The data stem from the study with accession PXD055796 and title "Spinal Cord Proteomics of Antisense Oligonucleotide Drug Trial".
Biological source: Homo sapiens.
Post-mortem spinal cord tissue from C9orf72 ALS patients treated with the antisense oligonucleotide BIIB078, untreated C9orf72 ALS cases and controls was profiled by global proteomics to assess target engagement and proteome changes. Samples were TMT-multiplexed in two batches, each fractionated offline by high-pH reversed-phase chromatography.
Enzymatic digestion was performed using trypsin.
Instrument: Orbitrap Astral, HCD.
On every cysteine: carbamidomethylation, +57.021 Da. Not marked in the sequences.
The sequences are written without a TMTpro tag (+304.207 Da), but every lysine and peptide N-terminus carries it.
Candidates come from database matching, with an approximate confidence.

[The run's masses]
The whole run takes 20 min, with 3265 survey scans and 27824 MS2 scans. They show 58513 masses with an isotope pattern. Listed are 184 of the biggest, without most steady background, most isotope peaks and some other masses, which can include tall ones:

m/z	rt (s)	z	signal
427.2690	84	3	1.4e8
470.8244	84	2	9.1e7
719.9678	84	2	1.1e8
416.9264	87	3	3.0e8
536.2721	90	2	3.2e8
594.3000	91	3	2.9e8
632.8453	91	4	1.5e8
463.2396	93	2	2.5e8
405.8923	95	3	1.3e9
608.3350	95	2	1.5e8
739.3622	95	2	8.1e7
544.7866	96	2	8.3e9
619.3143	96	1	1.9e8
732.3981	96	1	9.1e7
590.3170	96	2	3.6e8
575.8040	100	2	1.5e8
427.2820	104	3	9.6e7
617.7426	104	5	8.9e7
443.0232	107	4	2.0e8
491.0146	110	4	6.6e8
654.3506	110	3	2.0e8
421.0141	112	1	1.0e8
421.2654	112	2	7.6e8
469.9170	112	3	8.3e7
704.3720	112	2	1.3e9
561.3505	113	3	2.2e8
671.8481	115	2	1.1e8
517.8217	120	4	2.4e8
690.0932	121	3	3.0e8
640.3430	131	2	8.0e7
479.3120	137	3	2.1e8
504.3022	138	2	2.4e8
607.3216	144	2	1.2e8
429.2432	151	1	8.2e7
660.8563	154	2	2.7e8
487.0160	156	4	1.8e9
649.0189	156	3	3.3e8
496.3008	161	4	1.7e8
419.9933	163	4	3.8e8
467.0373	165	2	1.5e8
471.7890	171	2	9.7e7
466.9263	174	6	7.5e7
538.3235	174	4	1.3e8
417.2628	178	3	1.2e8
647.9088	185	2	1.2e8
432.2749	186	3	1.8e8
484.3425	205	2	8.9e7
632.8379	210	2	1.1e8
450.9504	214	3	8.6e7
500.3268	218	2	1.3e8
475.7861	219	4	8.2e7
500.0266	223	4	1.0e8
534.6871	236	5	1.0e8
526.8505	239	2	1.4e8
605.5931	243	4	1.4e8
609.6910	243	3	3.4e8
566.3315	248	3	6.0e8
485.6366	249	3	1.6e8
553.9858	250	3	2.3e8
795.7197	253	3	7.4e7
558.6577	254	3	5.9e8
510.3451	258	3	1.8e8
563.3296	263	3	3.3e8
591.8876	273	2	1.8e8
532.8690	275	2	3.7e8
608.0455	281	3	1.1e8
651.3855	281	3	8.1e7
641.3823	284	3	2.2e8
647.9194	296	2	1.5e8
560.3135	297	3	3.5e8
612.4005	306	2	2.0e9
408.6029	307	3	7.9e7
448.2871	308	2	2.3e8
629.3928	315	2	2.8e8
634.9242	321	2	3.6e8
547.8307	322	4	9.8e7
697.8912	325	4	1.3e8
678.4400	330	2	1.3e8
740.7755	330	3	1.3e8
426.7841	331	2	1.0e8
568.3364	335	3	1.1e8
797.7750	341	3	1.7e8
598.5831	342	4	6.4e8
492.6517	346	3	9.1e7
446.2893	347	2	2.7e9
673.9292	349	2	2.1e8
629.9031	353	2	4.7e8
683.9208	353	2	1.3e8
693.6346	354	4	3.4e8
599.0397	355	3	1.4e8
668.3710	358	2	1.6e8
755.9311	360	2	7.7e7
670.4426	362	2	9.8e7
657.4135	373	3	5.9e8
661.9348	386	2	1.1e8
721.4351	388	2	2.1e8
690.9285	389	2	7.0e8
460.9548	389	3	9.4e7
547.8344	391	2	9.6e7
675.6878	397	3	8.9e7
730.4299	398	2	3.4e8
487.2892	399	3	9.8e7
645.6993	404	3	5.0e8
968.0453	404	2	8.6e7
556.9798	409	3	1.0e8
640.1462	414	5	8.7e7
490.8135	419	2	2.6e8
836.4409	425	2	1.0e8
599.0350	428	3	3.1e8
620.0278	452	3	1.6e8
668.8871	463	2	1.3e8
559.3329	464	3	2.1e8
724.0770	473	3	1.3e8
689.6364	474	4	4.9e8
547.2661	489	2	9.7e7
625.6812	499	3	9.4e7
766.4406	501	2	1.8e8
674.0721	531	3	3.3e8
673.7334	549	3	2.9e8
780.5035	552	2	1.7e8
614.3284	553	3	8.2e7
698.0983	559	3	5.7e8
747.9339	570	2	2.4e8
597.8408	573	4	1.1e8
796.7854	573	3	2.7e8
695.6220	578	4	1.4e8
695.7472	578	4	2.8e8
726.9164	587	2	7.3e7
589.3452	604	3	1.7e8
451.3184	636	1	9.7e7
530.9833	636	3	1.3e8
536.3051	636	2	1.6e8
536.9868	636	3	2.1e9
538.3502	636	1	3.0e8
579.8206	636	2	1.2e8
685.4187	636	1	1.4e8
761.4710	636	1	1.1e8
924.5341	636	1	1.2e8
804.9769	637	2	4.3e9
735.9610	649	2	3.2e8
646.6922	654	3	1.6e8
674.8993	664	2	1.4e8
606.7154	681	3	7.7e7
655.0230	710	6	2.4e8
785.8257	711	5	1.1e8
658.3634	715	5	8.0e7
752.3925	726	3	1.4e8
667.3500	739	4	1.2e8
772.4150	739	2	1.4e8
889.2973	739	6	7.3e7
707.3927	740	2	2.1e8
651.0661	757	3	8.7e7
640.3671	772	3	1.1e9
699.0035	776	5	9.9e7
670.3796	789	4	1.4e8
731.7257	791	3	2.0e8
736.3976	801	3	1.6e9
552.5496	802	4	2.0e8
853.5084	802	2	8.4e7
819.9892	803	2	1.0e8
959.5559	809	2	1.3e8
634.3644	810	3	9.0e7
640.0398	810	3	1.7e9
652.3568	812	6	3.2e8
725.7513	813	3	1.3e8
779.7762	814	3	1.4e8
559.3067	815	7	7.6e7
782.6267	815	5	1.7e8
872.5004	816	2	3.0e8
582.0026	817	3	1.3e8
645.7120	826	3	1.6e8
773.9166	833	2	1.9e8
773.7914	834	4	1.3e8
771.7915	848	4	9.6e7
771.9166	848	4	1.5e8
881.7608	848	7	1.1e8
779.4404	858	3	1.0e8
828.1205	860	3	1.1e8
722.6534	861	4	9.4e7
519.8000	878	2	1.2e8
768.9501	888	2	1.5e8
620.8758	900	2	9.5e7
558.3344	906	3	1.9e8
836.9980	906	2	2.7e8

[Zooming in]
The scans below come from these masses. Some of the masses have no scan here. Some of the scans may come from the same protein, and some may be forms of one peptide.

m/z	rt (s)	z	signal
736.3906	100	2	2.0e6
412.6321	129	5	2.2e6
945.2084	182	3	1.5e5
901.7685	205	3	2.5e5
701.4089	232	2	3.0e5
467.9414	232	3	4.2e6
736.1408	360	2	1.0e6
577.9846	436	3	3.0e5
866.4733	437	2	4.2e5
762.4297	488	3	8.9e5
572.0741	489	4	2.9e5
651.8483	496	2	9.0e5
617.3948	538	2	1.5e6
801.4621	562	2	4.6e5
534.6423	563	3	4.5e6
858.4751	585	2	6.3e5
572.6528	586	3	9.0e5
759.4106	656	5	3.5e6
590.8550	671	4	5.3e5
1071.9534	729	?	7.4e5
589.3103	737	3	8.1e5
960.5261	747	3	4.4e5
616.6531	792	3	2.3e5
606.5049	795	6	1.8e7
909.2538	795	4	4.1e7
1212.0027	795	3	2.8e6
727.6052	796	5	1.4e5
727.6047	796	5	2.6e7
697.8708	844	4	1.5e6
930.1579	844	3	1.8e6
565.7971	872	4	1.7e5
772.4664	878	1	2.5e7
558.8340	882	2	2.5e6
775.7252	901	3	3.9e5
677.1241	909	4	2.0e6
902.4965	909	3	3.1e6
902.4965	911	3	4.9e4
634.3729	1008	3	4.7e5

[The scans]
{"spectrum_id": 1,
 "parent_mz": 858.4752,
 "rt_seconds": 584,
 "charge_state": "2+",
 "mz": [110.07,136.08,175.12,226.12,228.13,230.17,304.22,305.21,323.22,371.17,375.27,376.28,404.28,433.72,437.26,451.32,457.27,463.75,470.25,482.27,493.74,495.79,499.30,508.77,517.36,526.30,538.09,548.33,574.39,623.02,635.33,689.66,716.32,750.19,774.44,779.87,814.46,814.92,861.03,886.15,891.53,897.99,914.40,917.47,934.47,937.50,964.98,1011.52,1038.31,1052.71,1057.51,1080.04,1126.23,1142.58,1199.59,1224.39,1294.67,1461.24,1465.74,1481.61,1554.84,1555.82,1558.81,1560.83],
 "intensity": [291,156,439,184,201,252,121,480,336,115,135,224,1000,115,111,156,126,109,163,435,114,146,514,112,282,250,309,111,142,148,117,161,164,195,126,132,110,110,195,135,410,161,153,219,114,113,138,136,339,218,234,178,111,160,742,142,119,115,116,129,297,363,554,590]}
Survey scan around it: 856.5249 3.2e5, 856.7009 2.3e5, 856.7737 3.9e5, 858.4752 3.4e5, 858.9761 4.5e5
Ions assigned:
  175.12 y1
  499.30 y4
  1011.52 y8
  1142.58 y9
  1199.59 y10
  404.28 b1
  517.36 b2
  574.39 b3
  891.53 b6
  482.27 y4-NH3
  1294.67 y11-H2O
  774.44 b5-H2O
  376.28 a1
  136.08 imm. Y
  305.21 intact tag
Potential peptides: {"VIGMSVYYPQVR": 0.99}

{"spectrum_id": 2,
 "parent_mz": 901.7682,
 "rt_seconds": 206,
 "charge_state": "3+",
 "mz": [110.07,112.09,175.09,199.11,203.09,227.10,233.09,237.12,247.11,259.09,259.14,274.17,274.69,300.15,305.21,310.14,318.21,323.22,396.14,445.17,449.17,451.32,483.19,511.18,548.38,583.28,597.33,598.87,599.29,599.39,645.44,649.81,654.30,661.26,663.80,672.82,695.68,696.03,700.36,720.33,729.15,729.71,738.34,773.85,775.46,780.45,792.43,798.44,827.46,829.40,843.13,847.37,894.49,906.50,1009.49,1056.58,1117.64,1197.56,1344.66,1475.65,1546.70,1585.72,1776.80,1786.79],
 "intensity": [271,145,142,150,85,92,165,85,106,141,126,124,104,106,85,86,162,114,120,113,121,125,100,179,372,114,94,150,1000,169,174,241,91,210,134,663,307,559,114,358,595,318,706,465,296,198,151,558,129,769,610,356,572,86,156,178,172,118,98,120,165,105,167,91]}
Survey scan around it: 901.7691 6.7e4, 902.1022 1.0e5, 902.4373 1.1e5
Ions assigned:
  451.32 y1
  548.38 y2
  274.69 y2²⁺
  318.21 y3²⁺
  700.36 b3
  829.40 b4
  672.82 b9²⁺
  1475.65 b10
  738.34 b10²⁺
  1546.70 b11
  773.85 b11²⁺
  780.45 y4-H2O
  1009.49 b6-H2O
  1197.56 b8-H2O
  599.29 b8-H2O²⁺
  663.80 b9-H2O²⁺
  1786.79 b13-H2O
  300.15 internal-PTT
  449.17 internal-TSEM
  110.07 imm. H
  305.21 intact tag
Potential peptides: {"EHEEPTTSEMAEETYSPK": 0.90}

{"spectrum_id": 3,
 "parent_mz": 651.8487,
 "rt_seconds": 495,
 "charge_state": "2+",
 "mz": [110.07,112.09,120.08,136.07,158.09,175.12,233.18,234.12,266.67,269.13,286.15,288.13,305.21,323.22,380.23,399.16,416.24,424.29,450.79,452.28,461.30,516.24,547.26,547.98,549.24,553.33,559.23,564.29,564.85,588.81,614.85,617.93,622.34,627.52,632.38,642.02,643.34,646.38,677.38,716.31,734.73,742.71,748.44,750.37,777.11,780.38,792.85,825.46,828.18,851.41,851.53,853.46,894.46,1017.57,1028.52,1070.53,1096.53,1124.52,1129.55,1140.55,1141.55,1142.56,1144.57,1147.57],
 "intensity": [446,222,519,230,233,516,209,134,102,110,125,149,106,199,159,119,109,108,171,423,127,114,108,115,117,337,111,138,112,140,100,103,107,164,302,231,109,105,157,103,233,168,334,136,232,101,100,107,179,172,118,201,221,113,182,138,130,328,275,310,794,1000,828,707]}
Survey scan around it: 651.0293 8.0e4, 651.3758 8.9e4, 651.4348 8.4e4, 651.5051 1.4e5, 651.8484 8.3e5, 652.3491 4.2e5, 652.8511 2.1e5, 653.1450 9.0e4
Ions assigned:
  175.12 y1
  564.29 y4
  750.37 y5
  851.41 y6
  452.28 b1
  553.33 b2
  853.46 b4
  158.09 y1-NH3
  286.15 y2-NH3
  547.26 y4-NH3
  424.29 a1
  825.46 a4
  643.34 precursor-NH3²⁺
  549.24 internal-TWNF
  112.09 imm. R-NH3
  120.08 imm. F
  305.21 intact tag
Potential peptides: {"FTWNFQR": 0.98}

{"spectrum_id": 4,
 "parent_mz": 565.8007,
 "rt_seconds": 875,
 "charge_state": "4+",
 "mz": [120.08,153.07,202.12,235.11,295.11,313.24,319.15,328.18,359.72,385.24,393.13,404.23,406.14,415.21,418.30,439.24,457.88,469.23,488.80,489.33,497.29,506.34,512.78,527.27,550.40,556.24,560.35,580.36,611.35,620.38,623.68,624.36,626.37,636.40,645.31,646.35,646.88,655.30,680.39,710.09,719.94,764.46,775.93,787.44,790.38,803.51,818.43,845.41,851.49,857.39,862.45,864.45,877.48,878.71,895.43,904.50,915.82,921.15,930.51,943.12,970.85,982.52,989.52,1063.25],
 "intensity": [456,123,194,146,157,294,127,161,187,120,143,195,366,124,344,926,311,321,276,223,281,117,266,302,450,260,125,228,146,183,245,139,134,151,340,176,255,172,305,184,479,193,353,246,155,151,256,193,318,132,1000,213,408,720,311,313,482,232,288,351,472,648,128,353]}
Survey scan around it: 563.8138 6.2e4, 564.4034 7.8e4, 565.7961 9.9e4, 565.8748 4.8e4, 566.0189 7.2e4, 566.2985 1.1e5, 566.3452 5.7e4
Ions assigned:
  862.45 y8
  418.30 b1
  489.33 b2
  620.38 b3
  877.48 b5
  845.41 y8-NH3
  120.08 imm. F
Potential peptides: {"LAMQEFM[+15.9949]ILPVGAESFR at M+1": 0.45}

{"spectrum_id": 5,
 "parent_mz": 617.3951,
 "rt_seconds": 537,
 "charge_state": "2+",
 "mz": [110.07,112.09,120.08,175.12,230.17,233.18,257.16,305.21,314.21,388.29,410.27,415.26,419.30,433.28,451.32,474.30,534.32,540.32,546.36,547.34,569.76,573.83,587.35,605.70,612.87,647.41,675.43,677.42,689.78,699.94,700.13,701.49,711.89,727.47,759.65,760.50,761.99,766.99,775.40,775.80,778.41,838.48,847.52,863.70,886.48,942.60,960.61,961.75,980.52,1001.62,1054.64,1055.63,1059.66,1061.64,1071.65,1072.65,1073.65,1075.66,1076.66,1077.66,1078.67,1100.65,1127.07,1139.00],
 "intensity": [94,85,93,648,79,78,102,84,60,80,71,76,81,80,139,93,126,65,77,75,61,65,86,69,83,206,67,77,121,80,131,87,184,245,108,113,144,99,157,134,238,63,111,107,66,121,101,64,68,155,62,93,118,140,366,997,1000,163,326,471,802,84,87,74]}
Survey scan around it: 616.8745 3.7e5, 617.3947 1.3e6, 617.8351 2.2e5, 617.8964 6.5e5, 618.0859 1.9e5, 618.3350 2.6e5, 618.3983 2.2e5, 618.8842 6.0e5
Ions assigned:
  175.12 y1
  474.30 y4
  433.28 b1
  534.32 b2
  647.41 b3
  760.50 b4
  847.52 b5
  960.61 b6
  1059.66 b7
  257.16 y2-NH3
  942.60 b6-H2O
  112.09 imm. R-NH3
  305.21 intact tag
Potential peptides: {"QTLLSLVR": 0.99}

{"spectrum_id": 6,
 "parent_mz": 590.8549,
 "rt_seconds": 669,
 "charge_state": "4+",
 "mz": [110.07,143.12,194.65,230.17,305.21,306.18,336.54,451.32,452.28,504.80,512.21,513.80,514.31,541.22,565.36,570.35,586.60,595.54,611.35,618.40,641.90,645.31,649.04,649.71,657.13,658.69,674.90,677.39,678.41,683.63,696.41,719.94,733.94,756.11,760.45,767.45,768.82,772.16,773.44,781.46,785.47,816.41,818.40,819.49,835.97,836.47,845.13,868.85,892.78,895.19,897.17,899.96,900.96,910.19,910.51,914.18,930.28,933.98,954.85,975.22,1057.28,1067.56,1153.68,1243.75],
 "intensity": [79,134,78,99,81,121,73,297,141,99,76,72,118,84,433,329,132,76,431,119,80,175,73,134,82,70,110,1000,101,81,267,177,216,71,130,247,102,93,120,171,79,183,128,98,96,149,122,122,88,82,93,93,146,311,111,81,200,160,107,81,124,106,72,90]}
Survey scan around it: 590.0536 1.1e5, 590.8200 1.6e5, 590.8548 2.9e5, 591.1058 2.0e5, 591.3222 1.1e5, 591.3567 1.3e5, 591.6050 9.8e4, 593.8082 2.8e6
Ions assigned:
  451.32 y1
  611.35 y2
  306.18 y2²⁺
  781.46 y4
  513.80 b4²⁺
  570.35 b5²⁺
  677.39 b7²⁺
  733.94 b8²⁺
  504.80 b4-H2O²⁺
  586.60 precursor-NH3⁴⁺
  305.21 intact tag
Potential peptides: {"SKDSLVDIIGICK": 0.99}

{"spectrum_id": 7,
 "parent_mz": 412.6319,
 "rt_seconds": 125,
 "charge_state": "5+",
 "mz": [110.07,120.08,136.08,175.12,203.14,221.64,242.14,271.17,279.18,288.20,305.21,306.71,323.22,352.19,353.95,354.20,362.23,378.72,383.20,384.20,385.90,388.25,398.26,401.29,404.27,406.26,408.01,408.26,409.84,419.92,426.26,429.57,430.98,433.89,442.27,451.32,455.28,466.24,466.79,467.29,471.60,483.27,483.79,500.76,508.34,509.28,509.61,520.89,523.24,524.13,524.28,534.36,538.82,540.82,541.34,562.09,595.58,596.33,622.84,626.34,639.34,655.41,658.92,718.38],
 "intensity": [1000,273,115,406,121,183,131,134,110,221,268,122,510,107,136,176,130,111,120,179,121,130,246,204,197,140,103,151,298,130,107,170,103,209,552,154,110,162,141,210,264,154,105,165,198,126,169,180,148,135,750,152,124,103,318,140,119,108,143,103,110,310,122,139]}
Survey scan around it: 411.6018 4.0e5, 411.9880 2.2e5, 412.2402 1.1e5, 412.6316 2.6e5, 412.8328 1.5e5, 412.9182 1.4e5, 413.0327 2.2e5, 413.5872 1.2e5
Ions assigned: no ion series assigned
Potential peptides: unassigned

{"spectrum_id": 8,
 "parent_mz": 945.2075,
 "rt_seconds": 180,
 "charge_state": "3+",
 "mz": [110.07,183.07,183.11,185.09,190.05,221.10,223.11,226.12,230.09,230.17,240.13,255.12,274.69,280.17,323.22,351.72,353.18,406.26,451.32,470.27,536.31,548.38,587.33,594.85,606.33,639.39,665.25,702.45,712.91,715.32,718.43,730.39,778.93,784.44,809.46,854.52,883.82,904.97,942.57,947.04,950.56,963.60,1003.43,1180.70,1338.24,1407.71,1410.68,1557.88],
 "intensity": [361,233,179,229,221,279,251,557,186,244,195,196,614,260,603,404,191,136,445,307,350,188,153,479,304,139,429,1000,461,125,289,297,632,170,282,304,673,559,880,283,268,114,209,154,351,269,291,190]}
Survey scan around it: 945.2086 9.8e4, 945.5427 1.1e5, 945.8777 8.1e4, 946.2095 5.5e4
Ions assigned: no ion series assigned
Potential peptides: none found

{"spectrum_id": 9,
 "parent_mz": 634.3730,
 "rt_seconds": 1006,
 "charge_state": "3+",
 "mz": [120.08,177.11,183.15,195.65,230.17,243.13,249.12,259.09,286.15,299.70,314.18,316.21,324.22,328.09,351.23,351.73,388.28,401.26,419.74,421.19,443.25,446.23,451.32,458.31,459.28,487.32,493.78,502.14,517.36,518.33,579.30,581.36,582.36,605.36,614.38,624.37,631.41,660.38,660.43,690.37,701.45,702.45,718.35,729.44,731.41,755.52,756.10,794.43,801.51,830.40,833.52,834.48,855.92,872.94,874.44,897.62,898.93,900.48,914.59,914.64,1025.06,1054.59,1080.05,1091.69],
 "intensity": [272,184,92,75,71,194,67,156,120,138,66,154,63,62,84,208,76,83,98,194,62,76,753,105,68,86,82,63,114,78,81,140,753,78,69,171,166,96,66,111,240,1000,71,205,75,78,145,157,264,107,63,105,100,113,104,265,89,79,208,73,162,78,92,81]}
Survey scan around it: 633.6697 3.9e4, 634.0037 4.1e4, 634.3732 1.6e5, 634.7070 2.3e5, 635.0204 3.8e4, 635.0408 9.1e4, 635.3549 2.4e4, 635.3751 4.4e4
Ions assigned:
  451.32 y1
  582.36 y2
  729.44 y3
  518.33 b2
  631.41 b3
  702.45 b4
  801.51 b5
  914.59 b6
  614.38 b3-NH3
  120.08 imm. F
Potential peptides: {"NVIAVLEEFMK": 0.99}

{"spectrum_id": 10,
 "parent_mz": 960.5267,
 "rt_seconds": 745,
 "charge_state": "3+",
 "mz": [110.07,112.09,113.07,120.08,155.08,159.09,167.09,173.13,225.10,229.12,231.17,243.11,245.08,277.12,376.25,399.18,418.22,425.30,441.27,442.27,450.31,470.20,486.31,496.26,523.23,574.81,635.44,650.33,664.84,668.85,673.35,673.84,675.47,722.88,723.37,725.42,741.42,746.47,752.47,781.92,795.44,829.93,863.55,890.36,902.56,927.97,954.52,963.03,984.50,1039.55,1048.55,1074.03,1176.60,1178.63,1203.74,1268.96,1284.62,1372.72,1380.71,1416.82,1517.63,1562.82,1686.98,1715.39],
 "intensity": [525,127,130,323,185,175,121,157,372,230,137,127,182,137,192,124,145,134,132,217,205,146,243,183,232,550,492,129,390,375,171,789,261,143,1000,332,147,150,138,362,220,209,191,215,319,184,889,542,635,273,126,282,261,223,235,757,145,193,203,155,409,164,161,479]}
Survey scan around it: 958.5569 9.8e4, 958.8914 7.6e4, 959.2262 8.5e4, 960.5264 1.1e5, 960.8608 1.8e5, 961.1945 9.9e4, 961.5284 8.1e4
Ions assigned:
  635.44 y3
  863.55 y5
  1416.82 y10
  376.25 b1
  725.42 b4
  1039.55 b7
  1176.60 b8
  1562.82 b12
  781.92 b12²⁺
  902.56 y6-H2O
  673.84 b10-H2O²⁺
  723.37 b11-H2O²⁺
  829.93 b13-H2O²⁺
  954.52 precursor-H2O³⁺
  470.20 internal-PWGE
  110.07 imm. H
  159.09 imm. W
Potential peptides: {"ASYVAWGHSTVVNPWGEVLAK": 0.90}

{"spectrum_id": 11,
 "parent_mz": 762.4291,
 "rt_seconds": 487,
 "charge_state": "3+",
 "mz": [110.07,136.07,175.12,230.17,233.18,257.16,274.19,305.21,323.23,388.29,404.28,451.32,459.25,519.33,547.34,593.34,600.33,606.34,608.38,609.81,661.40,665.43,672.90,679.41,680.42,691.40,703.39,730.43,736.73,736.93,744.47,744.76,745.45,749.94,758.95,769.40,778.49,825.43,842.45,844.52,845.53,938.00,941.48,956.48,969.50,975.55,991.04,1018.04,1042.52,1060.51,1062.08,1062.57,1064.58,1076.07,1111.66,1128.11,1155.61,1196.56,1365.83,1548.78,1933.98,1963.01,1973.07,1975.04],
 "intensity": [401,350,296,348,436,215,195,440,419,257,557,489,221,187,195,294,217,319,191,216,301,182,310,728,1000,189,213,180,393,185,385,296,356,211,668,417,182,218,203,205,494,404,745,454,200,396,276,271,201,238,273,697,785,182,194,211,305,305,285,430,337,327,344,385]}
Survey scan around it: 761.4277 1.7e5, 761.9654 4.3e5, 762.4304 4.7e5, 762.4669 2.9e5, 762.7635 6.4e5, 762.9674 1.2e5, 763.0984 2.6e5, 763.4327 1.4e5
Ions assigned:
  175.12 y1
  274.19 y2
  606.34 y5
  769.40 y6
  941.48 y8
  1042.52 y9
  1155.61 y10
  1548.78 y13
  672.90 b6²⁺
  758.95 b8²⁺
  257.16 y2-NH3
  749.94 b8-H2O²⁺
  136.07 imm. Y
  305.21 intact tag
Potential peptides: {"KYTEITATYFQGVR": 0.99}

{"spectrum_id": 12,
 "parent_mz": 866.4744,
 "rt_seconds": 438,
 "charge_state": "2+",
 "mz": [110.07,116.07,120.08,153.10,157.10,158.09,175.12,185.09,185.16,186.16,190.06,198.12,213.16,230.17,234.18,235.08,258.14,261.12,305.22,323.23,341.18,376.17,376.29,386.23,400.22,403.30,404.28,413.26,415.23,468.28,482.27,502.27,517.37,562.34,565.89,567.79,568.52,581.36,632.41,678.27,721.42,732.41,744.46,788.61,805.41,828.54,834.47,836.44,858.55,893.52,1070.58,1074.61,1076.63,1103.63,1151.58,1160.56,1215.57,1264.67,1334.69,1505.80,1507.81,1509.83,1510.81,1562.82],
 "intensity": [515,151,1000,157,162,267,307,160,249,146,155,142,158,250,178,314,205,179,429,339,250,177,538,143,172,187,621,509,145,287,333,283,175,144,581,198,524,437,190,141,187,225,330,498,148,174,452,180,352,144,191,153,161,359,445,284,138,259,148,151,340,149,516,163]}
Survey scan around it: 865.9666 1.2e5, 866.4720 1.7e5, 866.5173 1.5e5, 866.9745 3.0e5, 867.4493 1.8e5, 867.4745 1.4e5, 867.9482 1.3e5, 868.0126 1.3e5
Compared with scan 1, the neutral mass is about 16.00 Da heavier. Recurring here: that scan's b1, b2 and y1. Moved by the same mass: scan 1's y10 to 1215.57.
Ions assigned:
  175.12 y1
  1215.57 y10
  404.28 b1
  517.37 b2
  721.42 b4
  1070.58 b7
  158.09 y1-NH3
  482.27 y4-NH3
  1151.58 y10-CH4SO
  744.46 b5-CH4SO
  376.29 a1
  834.47 precursor-CH4SO²⁺
Potential peptides: {"VIGM[+15.9949]SVYYPQVR": 0.90}

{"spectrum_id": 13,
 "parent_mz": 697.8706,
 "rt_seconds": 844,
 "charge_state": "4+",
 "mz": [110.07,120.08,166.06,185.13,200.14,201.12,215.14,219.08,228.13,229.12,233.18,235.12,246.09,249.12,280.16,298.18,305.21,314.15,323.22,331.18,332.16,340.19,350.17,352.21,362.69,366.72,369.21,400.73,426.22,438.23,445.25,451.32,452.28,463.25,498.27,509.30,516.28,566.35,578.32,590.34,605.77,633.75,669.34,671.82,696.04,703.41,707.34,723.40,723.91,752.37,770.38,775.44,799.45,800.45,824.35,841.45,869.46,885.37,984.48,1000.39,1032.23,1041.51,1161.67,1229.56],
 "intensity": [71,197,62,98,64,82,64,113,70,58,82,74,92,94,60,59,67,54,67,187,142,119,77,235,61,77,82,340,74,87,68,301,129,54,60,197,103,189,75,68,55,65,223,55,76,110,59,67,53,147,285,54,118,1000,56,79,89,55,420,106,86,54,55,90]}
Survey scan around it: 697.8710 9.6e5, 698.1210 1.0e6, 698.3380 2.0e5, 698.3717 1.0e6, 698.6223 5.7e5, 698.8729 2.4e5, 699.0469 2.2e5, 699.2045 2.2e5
Ions assigned:
  451.32 y1
  566.35 y2
  703.41 y3
  352.21 y3²⁺
  800.45 y4
  400.73 y4²⁺
  1161.67 y7
  723.91 y10²⁺
  452.28 b1
  509.30 b2
  669.34 b3
  770.38 b4
  869.46 b5
  984.48 b6
  1229.56 b8
  752.37 b4-H2O
  841.45 a5
  185.13 internal-IA
  200.14 internal-NI-CO
  201.12 internal-TV
  215.14 internal-LT
  228.13 internal-NI
  235.12 internal-PH
  246.09 internal-MN
  249.12 internal-TF
  332.16 internal-TTF-H2O
  350.17 internal-TTF
  463.25 internal-LTTF
  110.07 imm. H
  120.08 imm. F
  305.21 intact tag
Potential peptides: {"FGCTVDMNIALTTFIPHDK": 0.99}

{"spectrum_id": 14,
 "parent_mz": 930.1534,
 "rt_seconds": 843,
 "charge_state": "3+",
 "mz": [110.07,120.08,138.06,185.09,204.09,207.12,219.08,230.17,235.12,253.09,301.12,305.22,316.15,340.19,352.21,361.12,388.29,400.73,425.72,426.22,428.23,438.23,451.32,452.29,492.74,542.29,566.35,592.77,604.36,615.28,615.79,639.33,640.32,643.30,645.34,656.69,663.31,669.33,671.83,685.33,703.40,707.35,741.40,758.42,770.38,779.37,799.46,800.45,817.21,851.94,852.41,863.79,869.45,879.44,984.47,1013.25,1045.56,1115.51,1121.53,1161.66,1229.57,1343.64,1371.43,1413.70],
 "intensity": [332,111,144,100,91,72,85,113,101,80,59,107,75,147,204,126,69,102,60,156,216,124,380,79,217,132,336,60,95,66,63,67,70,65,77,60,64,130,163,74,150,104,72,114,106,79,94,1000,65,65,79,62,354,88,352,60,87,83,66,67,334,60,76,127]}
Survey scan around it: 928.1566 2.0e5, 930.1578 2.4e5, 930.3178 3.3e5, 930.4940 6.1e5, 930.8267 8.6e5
Same neutral mass as scan 13, in a different charge state and at about the same time. Shared peaks include scan 13's b8, y1, y2, y3, y3²⁺, y4, y4²⁺ and y7.
Ions assigned:
  451.32 y1
  566.35 y2
  703.40 y3
  352.21 y3²⁺
  800.45 y4
  400.73 y4²⁺
  1161.66 y7
  452.29 b1
  669.33 b3
  770.38 b4
  869.45 b5
  984.47 b6
  1115.51 b7
  1229.57 b8
  207.12 internal-PH-CO
  235.12 internal-PH
  253.09 internal-HD
  316.15 internal-TVD
  361.12 internal-DMN
  110.07 imm. H
  120.08 imm. F
  305.22 intact tag
Potential peptides: {"FGCTVDMNIALTTFIPHDK": 0.90}

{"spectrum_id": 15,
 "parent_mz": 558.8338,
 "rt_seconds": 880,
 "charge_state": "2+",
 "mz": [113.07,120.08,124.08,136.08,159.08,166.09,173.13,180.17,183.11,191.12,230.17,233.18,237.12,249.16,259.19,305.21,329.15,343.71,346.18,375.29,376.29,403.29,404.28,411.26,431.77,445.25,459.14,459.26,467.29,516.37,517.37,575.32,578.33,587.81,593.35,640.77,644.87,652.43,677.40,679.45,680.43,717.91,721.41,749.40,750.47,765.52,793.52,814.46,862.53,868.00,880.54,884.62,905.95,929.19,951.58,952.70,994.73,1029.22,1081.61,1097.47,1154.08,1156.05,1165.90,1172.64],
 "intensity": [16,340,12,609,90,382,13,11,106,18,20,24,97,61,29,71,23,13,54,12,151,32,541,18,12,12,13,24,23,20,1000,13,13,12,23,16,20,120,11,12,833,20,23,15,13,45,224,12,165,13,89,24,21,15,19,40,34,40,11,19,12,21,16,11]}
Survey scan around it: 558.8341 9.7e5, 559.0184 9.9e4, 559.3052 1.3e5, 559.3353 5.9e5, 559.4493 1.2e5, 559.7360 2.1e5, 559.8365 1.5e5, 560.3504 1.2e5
Ions assigned:
  166.09 y1
  237.12 y2
  404.28 b1
  517.37 b2
  680.43 b3
  793.52 b4
  880.54 b5
  951.58 b6
  862.53 b5-H2O
  376.29 a1
  652.43 a3
  765.52 a4
  159.08 internal-SA
  120.08 imm. F
  136.08 imm. Y
  305.21 intact tag
Potential peptides: {"VLYLSAF": 0.95}

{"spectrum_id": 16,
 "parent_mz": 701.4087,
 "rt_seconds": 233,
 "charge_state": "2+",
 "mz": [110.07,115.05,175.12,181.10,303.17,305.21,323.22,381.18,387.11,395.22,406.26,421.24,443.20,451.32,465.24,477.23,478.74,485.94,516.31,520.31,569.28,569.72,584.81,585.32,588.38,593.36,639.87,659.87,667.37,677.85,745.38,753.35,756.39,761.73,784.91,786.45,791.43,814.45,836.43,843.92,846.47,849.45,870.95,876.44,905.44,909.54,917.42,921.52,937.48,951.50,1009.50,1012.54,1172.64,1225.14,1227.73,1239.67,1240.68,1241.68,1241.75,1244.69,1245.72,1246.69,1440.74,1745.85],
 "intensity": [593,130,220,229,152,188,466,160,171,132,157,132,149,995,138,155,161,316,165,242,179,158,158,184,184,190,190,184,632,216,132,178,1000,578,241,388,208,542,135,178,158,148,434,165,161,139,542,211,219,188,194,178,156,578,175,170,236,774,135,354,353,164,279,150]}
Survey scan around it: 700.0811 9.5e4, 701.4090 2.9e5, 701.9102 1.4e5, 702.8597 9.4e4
Ions assigned:
  451.32 y1
  588.38 y2
  406.26 b1
  520.31 b3
  667.37 b4
  814.45 b5
  951.50 b6
  786.45 a5
  110.07 imm. H
  305.21 intact tag
Potential peptides: {"TGGFFHK": 0.95}

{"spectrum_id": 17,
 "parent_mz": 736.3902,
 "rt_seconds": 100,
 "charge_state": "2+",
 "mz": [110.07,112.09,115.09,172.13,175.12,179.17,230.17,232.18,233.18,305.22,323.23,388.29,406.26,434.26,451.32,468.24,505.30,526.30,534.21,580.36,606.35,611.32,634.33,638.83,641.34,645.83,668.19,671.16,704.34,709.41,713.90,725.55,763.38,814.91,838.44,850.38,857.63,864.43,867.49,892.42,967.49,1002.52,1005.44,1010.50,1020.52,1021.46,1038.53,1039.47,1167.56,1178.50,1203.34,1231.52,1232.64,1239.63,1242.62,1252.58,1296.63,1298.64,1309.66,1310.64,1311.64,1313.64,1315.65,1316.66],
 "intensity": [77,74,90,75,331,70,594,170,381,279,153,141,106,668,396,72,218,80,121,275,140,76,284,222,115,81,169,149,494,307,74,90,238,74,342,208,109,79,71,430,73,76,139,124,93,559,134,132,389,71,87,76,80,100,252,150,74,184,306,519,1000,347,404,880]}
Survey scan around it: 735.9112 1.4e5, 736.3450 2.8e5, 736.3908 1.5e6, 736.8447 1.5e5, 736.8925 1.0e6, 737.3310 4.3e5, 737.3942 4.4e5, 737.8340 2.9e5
Ions assigned:
  451.32 y1
  580.36 y2
  709.41 y3
  838.44 y4
  967.49 y5
  1038.53 y6
  434.26 b1
  505.30 b2
  634.33 b3
  763.38 b4
  892.42 b5
  1021.46 b6
  1020.52 y6-H2O
  406.26 a1
  606.35 a3
  864.43 a5
Potential peptides: {"EAEEEEK": 0.99}

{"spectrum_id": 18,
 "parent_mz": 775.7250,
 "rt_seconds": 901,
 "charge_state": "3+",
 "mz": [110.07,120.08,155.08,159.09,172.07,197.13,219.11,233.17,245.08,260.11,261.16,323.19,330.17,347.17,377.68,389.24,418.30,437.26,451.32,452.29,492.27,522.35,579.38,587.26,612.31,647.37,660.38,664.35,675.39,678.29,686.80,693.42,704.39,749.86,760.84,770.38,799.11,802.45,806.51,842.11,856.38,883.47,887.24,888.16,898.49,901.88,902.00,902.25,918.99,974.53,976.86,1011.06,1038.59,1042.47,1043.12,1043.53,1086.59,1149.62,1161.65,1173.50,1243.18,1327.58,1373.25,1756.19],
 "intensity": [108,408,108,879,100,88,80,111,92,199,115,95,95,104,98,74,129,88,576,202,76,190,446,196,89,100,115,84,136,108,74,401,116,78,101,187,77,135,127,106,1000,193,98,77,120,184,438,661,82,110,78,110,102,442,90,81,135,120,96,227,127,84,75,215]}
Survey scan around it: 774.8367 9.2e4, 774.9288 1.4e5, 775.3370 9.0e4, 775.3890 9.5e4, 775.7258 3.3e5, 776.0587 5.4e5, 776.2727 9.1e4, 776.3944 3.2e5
Ions assigned:
  451.32 y1
  522.35 y2
  579.38 y3
  693.42 y4
  806.51 y5
  452.29 b1
  612.31 b2
  856.38 b4
  1042.47 b5
  1173.50 b6
  172.07 internal-NG
  219.11 internal-AF
  245.08 internal-ED
  260.11 internal-MQ
  261.16 internal-FL
  347.17 internal-QAF
  120.08 imm. F
  159.09 imm. W
Potential peptides: {"FCEDWMQAFLNGAK": 0.99}

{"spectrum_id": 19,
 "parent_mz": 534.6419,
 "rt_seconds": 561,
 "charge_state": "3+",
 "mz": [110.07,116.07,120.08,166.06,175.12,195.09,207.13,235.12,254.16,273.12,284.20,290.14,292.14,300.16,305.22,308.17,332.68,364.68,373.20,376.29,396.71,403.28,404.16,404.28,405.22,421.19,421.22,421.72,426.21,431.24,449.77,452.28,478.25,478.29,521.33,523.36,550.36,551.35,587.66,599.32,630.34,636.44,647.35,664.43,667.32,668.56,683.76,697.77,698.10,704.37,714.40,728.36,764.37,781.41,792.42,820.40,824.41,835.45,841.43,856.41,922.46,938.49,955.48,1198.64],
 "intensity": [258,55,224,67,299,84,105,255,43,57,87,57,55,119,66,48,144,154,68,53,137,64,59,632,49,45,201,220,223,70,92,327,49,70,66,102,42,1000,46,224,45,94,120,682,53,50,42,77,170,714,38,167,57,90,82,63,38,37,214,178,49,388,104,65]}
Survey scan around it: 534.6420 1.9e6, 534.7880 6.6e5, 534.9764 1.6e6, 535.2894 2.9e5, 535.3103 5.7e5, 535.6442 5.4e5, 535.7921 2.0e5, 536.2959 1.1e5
Ions assigned:
  175.12 y1
  290.14 y2
  421.19 y3
  647.35 y5
  704.37 y6
  841.43 y7
  421.22 y7²⁺
  938.49 y8
  1198.64 y10
  404.28 b1
  551.35 b2
  664.43 b3
  449.77 b5²⁺
  478.29 b6²⁺
  714.40 b10²⁺
  404.16 y3-NH3
  630.34 y5-NH3
  824.41 y7-NH3
  376.29 a1
  523.36 a2
  636.44 a3
  195.09 internal-HG
  207.13 internal-PH-CO
  235.12 internal-PH
  284.20 internal-GLI
  292.14 internal-PHG
  308.17 internal-HGL
  405.22 internal-IPHG
  110.07 imm. H
  120.08 imm. F
  305.22 intact tag
Potential peptides: {"VFIPHGLIMDR": 0.99}

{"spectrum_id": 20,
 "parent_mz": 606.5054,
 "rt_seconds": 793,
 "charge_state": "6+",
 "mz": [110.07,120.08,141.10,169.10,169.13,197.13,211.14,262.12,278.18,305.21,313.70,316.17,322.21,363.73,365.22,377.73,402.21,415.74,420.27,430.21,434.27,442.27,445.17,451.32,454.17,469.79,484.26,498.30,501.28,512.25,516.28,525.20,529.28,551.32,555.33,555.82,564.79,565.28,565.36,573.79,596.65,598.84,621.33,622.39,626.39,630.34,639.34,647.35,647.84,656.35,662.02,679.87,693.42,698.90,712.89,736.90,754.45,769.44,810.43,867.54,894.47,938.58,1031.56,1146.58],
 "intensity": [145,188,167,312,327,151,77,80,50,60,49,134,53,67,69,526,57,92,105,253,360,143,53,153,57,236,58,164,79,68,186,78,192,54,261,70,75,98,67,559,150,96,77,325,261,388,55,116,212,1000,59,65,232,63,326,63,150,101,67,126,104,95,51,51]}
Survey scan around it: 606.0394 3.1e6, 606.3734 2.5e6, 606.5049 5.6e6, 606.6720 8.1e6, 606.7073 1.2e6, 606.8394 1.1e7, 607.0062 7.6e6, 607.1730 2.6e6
Ions assigned:
  451.32 y1
  565.36 y2
  622.39 y3
  693.42 y4
  415.74 y5²⁺
  1031.56 y8
  516.28 y8²⁺
  1146.58 y9
  573.79 y9²⁺
  630.34 y10²⁺
  679.87 y11²⁺
  736.90 y12²⁺
  810.43 y13²⁺
  894.47 y15²⁺
  596.65 y15³⁺
  662.02 y17³⁺
  442.27 b1
  278.18 b2²⁺
  626.39 b3
  313.70 b3²⁺
  754.45 b4
  377.73 b4²⁺
  867.54 b5
  434.27 b5²⁺
  938.58 b6
  469.79 b6²⁺
  498.30 b7²⁺
  555.33 b8²⁺
  598.84 b9²⁺
  656.35 b10²⁺
  712.89 b11²⁺
  769.44 b12²⁺
  564.79 y9-H2O²⁺
  565.28 y9-NH3²⁺
  621.33 y10-H2O²⁺
  647.35 b10-H2O²⁺
  647.84 b10-NH3²⁺
  141.10 internal-PA-CO
  169.10 internal-PA
  169.13 internal-PV-CO
  197.13 internal-PV
  211.14 internal-LP
  262.12 internal-FN
  316.17 internal-PAF
  365.22 internal-PVPA
  430.21 internal-PAFN
  529.28 internal-PAFNV
  110.07 imm. H
  120.08 imm. F
  305.21 intact tag
Potential peptides: {"HIAQLAGNSDLILPVPAFNVIN[+0.9840]GGSHAGNK": 0.99}

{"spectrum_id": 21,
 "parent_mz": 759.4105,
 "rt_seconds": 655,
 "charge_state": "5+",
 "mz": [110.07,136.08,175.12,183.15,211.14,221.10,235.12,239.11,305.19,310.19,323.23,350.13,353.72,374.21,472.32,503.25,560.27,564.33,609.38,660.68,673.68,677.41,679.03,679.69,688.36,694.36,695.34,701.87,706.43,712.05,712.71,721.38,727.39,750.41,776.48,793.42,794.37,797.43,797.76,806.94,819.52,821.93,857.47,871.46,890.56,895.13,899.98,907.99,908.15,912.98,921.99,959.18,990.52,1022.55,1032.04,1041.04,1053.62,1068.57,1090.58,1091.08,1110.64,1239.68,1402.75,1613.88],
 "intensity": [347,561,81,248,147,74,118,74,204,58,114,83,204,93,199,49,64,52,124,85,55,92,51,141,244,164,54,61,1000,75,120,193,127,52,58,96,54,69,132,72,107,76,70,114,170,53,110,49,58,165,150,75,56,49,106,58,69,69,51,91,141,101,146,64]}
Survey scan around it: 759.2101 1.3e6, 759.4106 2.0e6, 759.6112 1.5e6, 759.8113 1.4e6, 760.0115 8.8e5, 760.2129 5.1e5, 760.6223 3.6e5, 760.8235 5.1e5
Ions assigned:
  609.38 y3
  305.19 y3²⁺
  706.43 y4
  353.72 y4²⁺
  890.56 y6
  136.08 imm. Y
Potential peptides: {"MDLIN[+0.9840]STDYLINASTLVRNSTQFLAPASK": 0.15, "MDLINSTDYLIN[+0.9840]ASTLVRNSTQFLAPASK": 0.10, "MDLINSTDYLINASTLVRN[+0.9840]STQFLAPASK": 0.10}

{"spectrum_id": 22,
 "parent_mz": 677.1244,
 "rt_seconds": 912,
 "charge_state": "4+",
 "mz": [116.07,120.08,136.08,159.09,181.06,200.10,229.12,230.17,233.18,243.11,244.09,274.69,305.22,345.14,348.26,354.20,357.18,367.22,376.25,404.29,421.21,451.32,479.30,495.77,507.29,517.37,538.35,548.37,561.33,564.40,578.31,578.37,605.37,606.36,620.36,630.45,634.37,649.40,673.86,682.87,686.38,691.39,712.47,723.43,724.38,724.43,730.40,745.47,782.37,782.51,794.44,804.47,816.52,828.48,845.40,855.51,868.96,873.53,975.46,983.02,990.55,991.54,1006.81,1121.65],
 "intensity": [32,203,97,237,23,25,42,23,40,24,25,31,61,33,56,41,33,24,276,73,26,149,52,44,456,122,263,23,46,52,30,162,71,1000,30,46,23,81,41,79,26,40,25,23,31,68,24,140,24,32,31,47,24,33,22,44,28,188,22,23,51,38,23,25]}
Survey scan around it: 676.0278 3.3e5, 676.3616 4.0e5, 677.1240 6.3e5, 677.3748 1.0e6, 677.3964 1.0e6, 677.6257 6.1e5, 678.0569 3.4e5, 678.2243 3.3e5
Ions assigned:
  451.32 y1
  538.35 y2
  724.43 y3
  404.29 b1
  517.37 b2
  630.45 b3
  745.47 b4
  816.52 b5
  873.53 b6
  1121.65 b8
  354.20 y3-NH3²⁺
  855.51 b6-H2O
  244.09 internal-DAG
  345.14 internal-TNE
  357.18 internal-NEL
  120.08 imm. F
  136.08 imm. Y
  159.09 imm. W
  305.22 intact tag
Potential peptides: {"VLLDAGFTNELVQNYWSK": 0.99}

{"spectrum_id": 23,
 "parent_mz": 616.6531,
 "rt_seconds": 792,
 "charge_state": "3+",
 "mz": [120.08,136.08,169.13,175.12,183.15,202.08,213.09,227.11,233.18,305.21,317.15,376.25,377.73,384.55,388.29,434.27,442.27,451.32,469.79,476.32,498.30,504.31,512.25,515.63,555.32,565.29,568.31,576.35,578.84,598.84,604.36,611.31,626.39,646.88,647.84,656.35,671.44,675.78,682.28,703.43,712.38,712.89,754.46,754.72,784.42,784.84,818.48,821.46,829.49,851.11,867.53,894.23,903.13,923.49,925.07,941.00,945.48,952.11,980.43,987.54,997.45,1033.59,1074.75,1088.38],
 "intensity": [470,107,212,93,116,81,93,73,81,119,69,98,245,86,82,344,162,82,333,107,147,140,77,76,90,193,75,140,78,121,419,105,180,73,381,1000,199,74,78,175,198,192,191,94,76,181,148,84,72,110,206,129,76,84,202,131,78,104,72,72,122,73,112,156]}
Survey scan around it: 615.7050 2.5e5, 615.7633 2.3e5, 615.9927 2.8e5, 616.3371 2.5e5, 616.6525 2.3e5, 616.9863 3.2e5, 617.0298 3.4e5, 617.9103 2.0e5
Ions assigned:
  175.12 y1
  712.38 y5
  376.25 b1
  604.36 b3
  703.43 b4
  997.45 y8-NH3
  120.08 imm. F
  136.08 imm. Y
  305.21 intact tag
Potential peptides: {"AIDVMNGMFLNYR": 0.90}

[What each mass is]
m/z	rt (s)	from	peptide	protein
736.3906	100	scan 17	EAEEEEK	NEFL (or a close relative)
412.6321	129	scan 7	not assigned	-
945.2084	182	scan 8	not assigned	-
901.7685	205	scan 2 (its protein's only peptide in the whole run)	EHEEPTTSEMAEETYSPK	IGFBP5 (rests on one peptide)
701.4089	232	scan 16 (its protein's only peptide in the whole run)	TGGFFHK	ABAT (rests on one peptide)
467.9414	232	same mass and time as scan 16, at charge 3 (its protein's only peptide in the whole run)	TGGFFHK	ABAT (rests on one peptide)
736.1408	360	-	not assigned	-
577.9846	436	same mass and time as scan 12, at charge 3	VIGM[+15.9949]SVYYPQVR	FRYL
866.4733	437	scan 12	VIGM[+15.9949]SVYYPQVR	FRYL
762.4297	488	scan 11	KYTEITATYFQGVR	AGL
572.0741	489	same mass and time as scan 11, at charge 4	KYTEITATYFQGVR	AGL
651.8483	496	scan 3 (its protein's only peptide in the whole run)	FTWNFQR	PIEZO1 (rests on one peptide)
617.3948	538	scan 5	QTLLSLVR	HPRT1
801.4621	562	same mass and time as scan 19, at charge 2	VFIPHGLIMDR	HPRT1
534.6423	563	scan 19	VFIPHGLIMDR	HPRT1
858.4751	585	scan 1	VIGMSVYYPQVR	FRYL
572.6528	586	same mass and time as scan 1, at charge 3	VIGMSVYYPQVR	FRYL
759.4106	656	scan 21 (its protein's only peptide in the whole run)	MDLIN[+0.9840]STDYLINASTLVRNSTQFLAPASK (only a guess)	GPR33, if the peptide is right (rests on one peptide)
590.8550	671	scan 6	SKDSLVDIIGICK	RPA1
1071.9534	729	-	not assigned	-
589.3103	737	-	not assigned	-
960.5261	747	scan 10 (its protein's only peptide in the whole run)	ASYVAWGHSTVVNPWGEVLAK	NIT2 (rests on one peptide)
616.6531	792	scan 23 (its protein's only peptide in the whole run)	AIDVMNGMFLNYR	PABPC1L2A (rests on one peptide)
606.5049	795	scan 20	HIAQLAGNSDLILPVPAFNVIN[+0.9840]GGSHAGNK	ENO2
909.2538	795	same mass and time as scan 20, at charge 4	HIAQLAGNSDLILPVPAFNVIN[+0.9840]GGSHAGNK	ENO2
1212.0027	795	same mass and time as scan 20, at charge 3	HIAQLAGNSDLILPVPAFNVIN[+0.9840]GGSHAGNK	ENO2
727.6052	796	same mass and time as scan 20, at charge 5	HIAQLAGNSDLILPVPAFNVIN[+0.9840]GGSHAGNK	ENO2
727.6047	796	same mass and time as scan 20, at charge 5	HIAQLAGNSDLILPVPAFNVIN[+0.9840]GGSHAGNK	ENO2
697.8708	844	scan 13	FGCTVDMNIALTTFIPHDK	AGL
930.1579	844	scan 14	FGCTVDMNIALTTFIPHDK	AGL
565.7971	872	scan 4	LAMQEFM[+15.9949]ILPVGAESFR at M+1 (only a guess)	ENO2, if the peptide is right
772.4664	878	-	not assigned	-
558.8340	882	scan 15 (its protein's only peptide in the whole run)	VLYLSAF	THY1 (rests on one peptide)
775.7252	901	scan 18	FCEDWMQAFLNGAK	C17orf75
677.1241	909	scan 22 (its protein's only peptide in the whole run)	VLLDAGFTNELVQNYWSK	CACNA2D1 (rests on one peptide)
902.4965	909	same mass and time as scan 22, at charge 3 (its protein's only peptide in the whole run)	VLLDAGFTNELVQNYWSK	CACNA2D1 (rests on one peptide)
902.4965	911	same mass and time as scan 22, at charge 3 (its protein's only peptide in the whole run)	VLLDAGFTNELVQNYWSK	CACNA2D1 (rests on one peptide)
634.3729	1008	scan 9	NVIAVLEEFMK	C17orf75

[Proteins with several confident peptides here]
- Scans 5 and 19: 2 peptides of Hypoxanthine-guanine phosphoribosyltransferase (HPRT1, P00492). These scans cover residues 35-45 and 144-151 of its 218 residues.
- Scans 9 and 18: 2 peptides of Protein Njmu-R1 (C17orf75, Q9HAS0). These scans cover residues 295-308 and 379-389 of its 396 residues.
- Scans 11, 13 and 14: 2 peptides of Glycogen debranching enzyme (AGL, P35573). These scans cover residues 344-362 and 511-524 of its 1532 residues.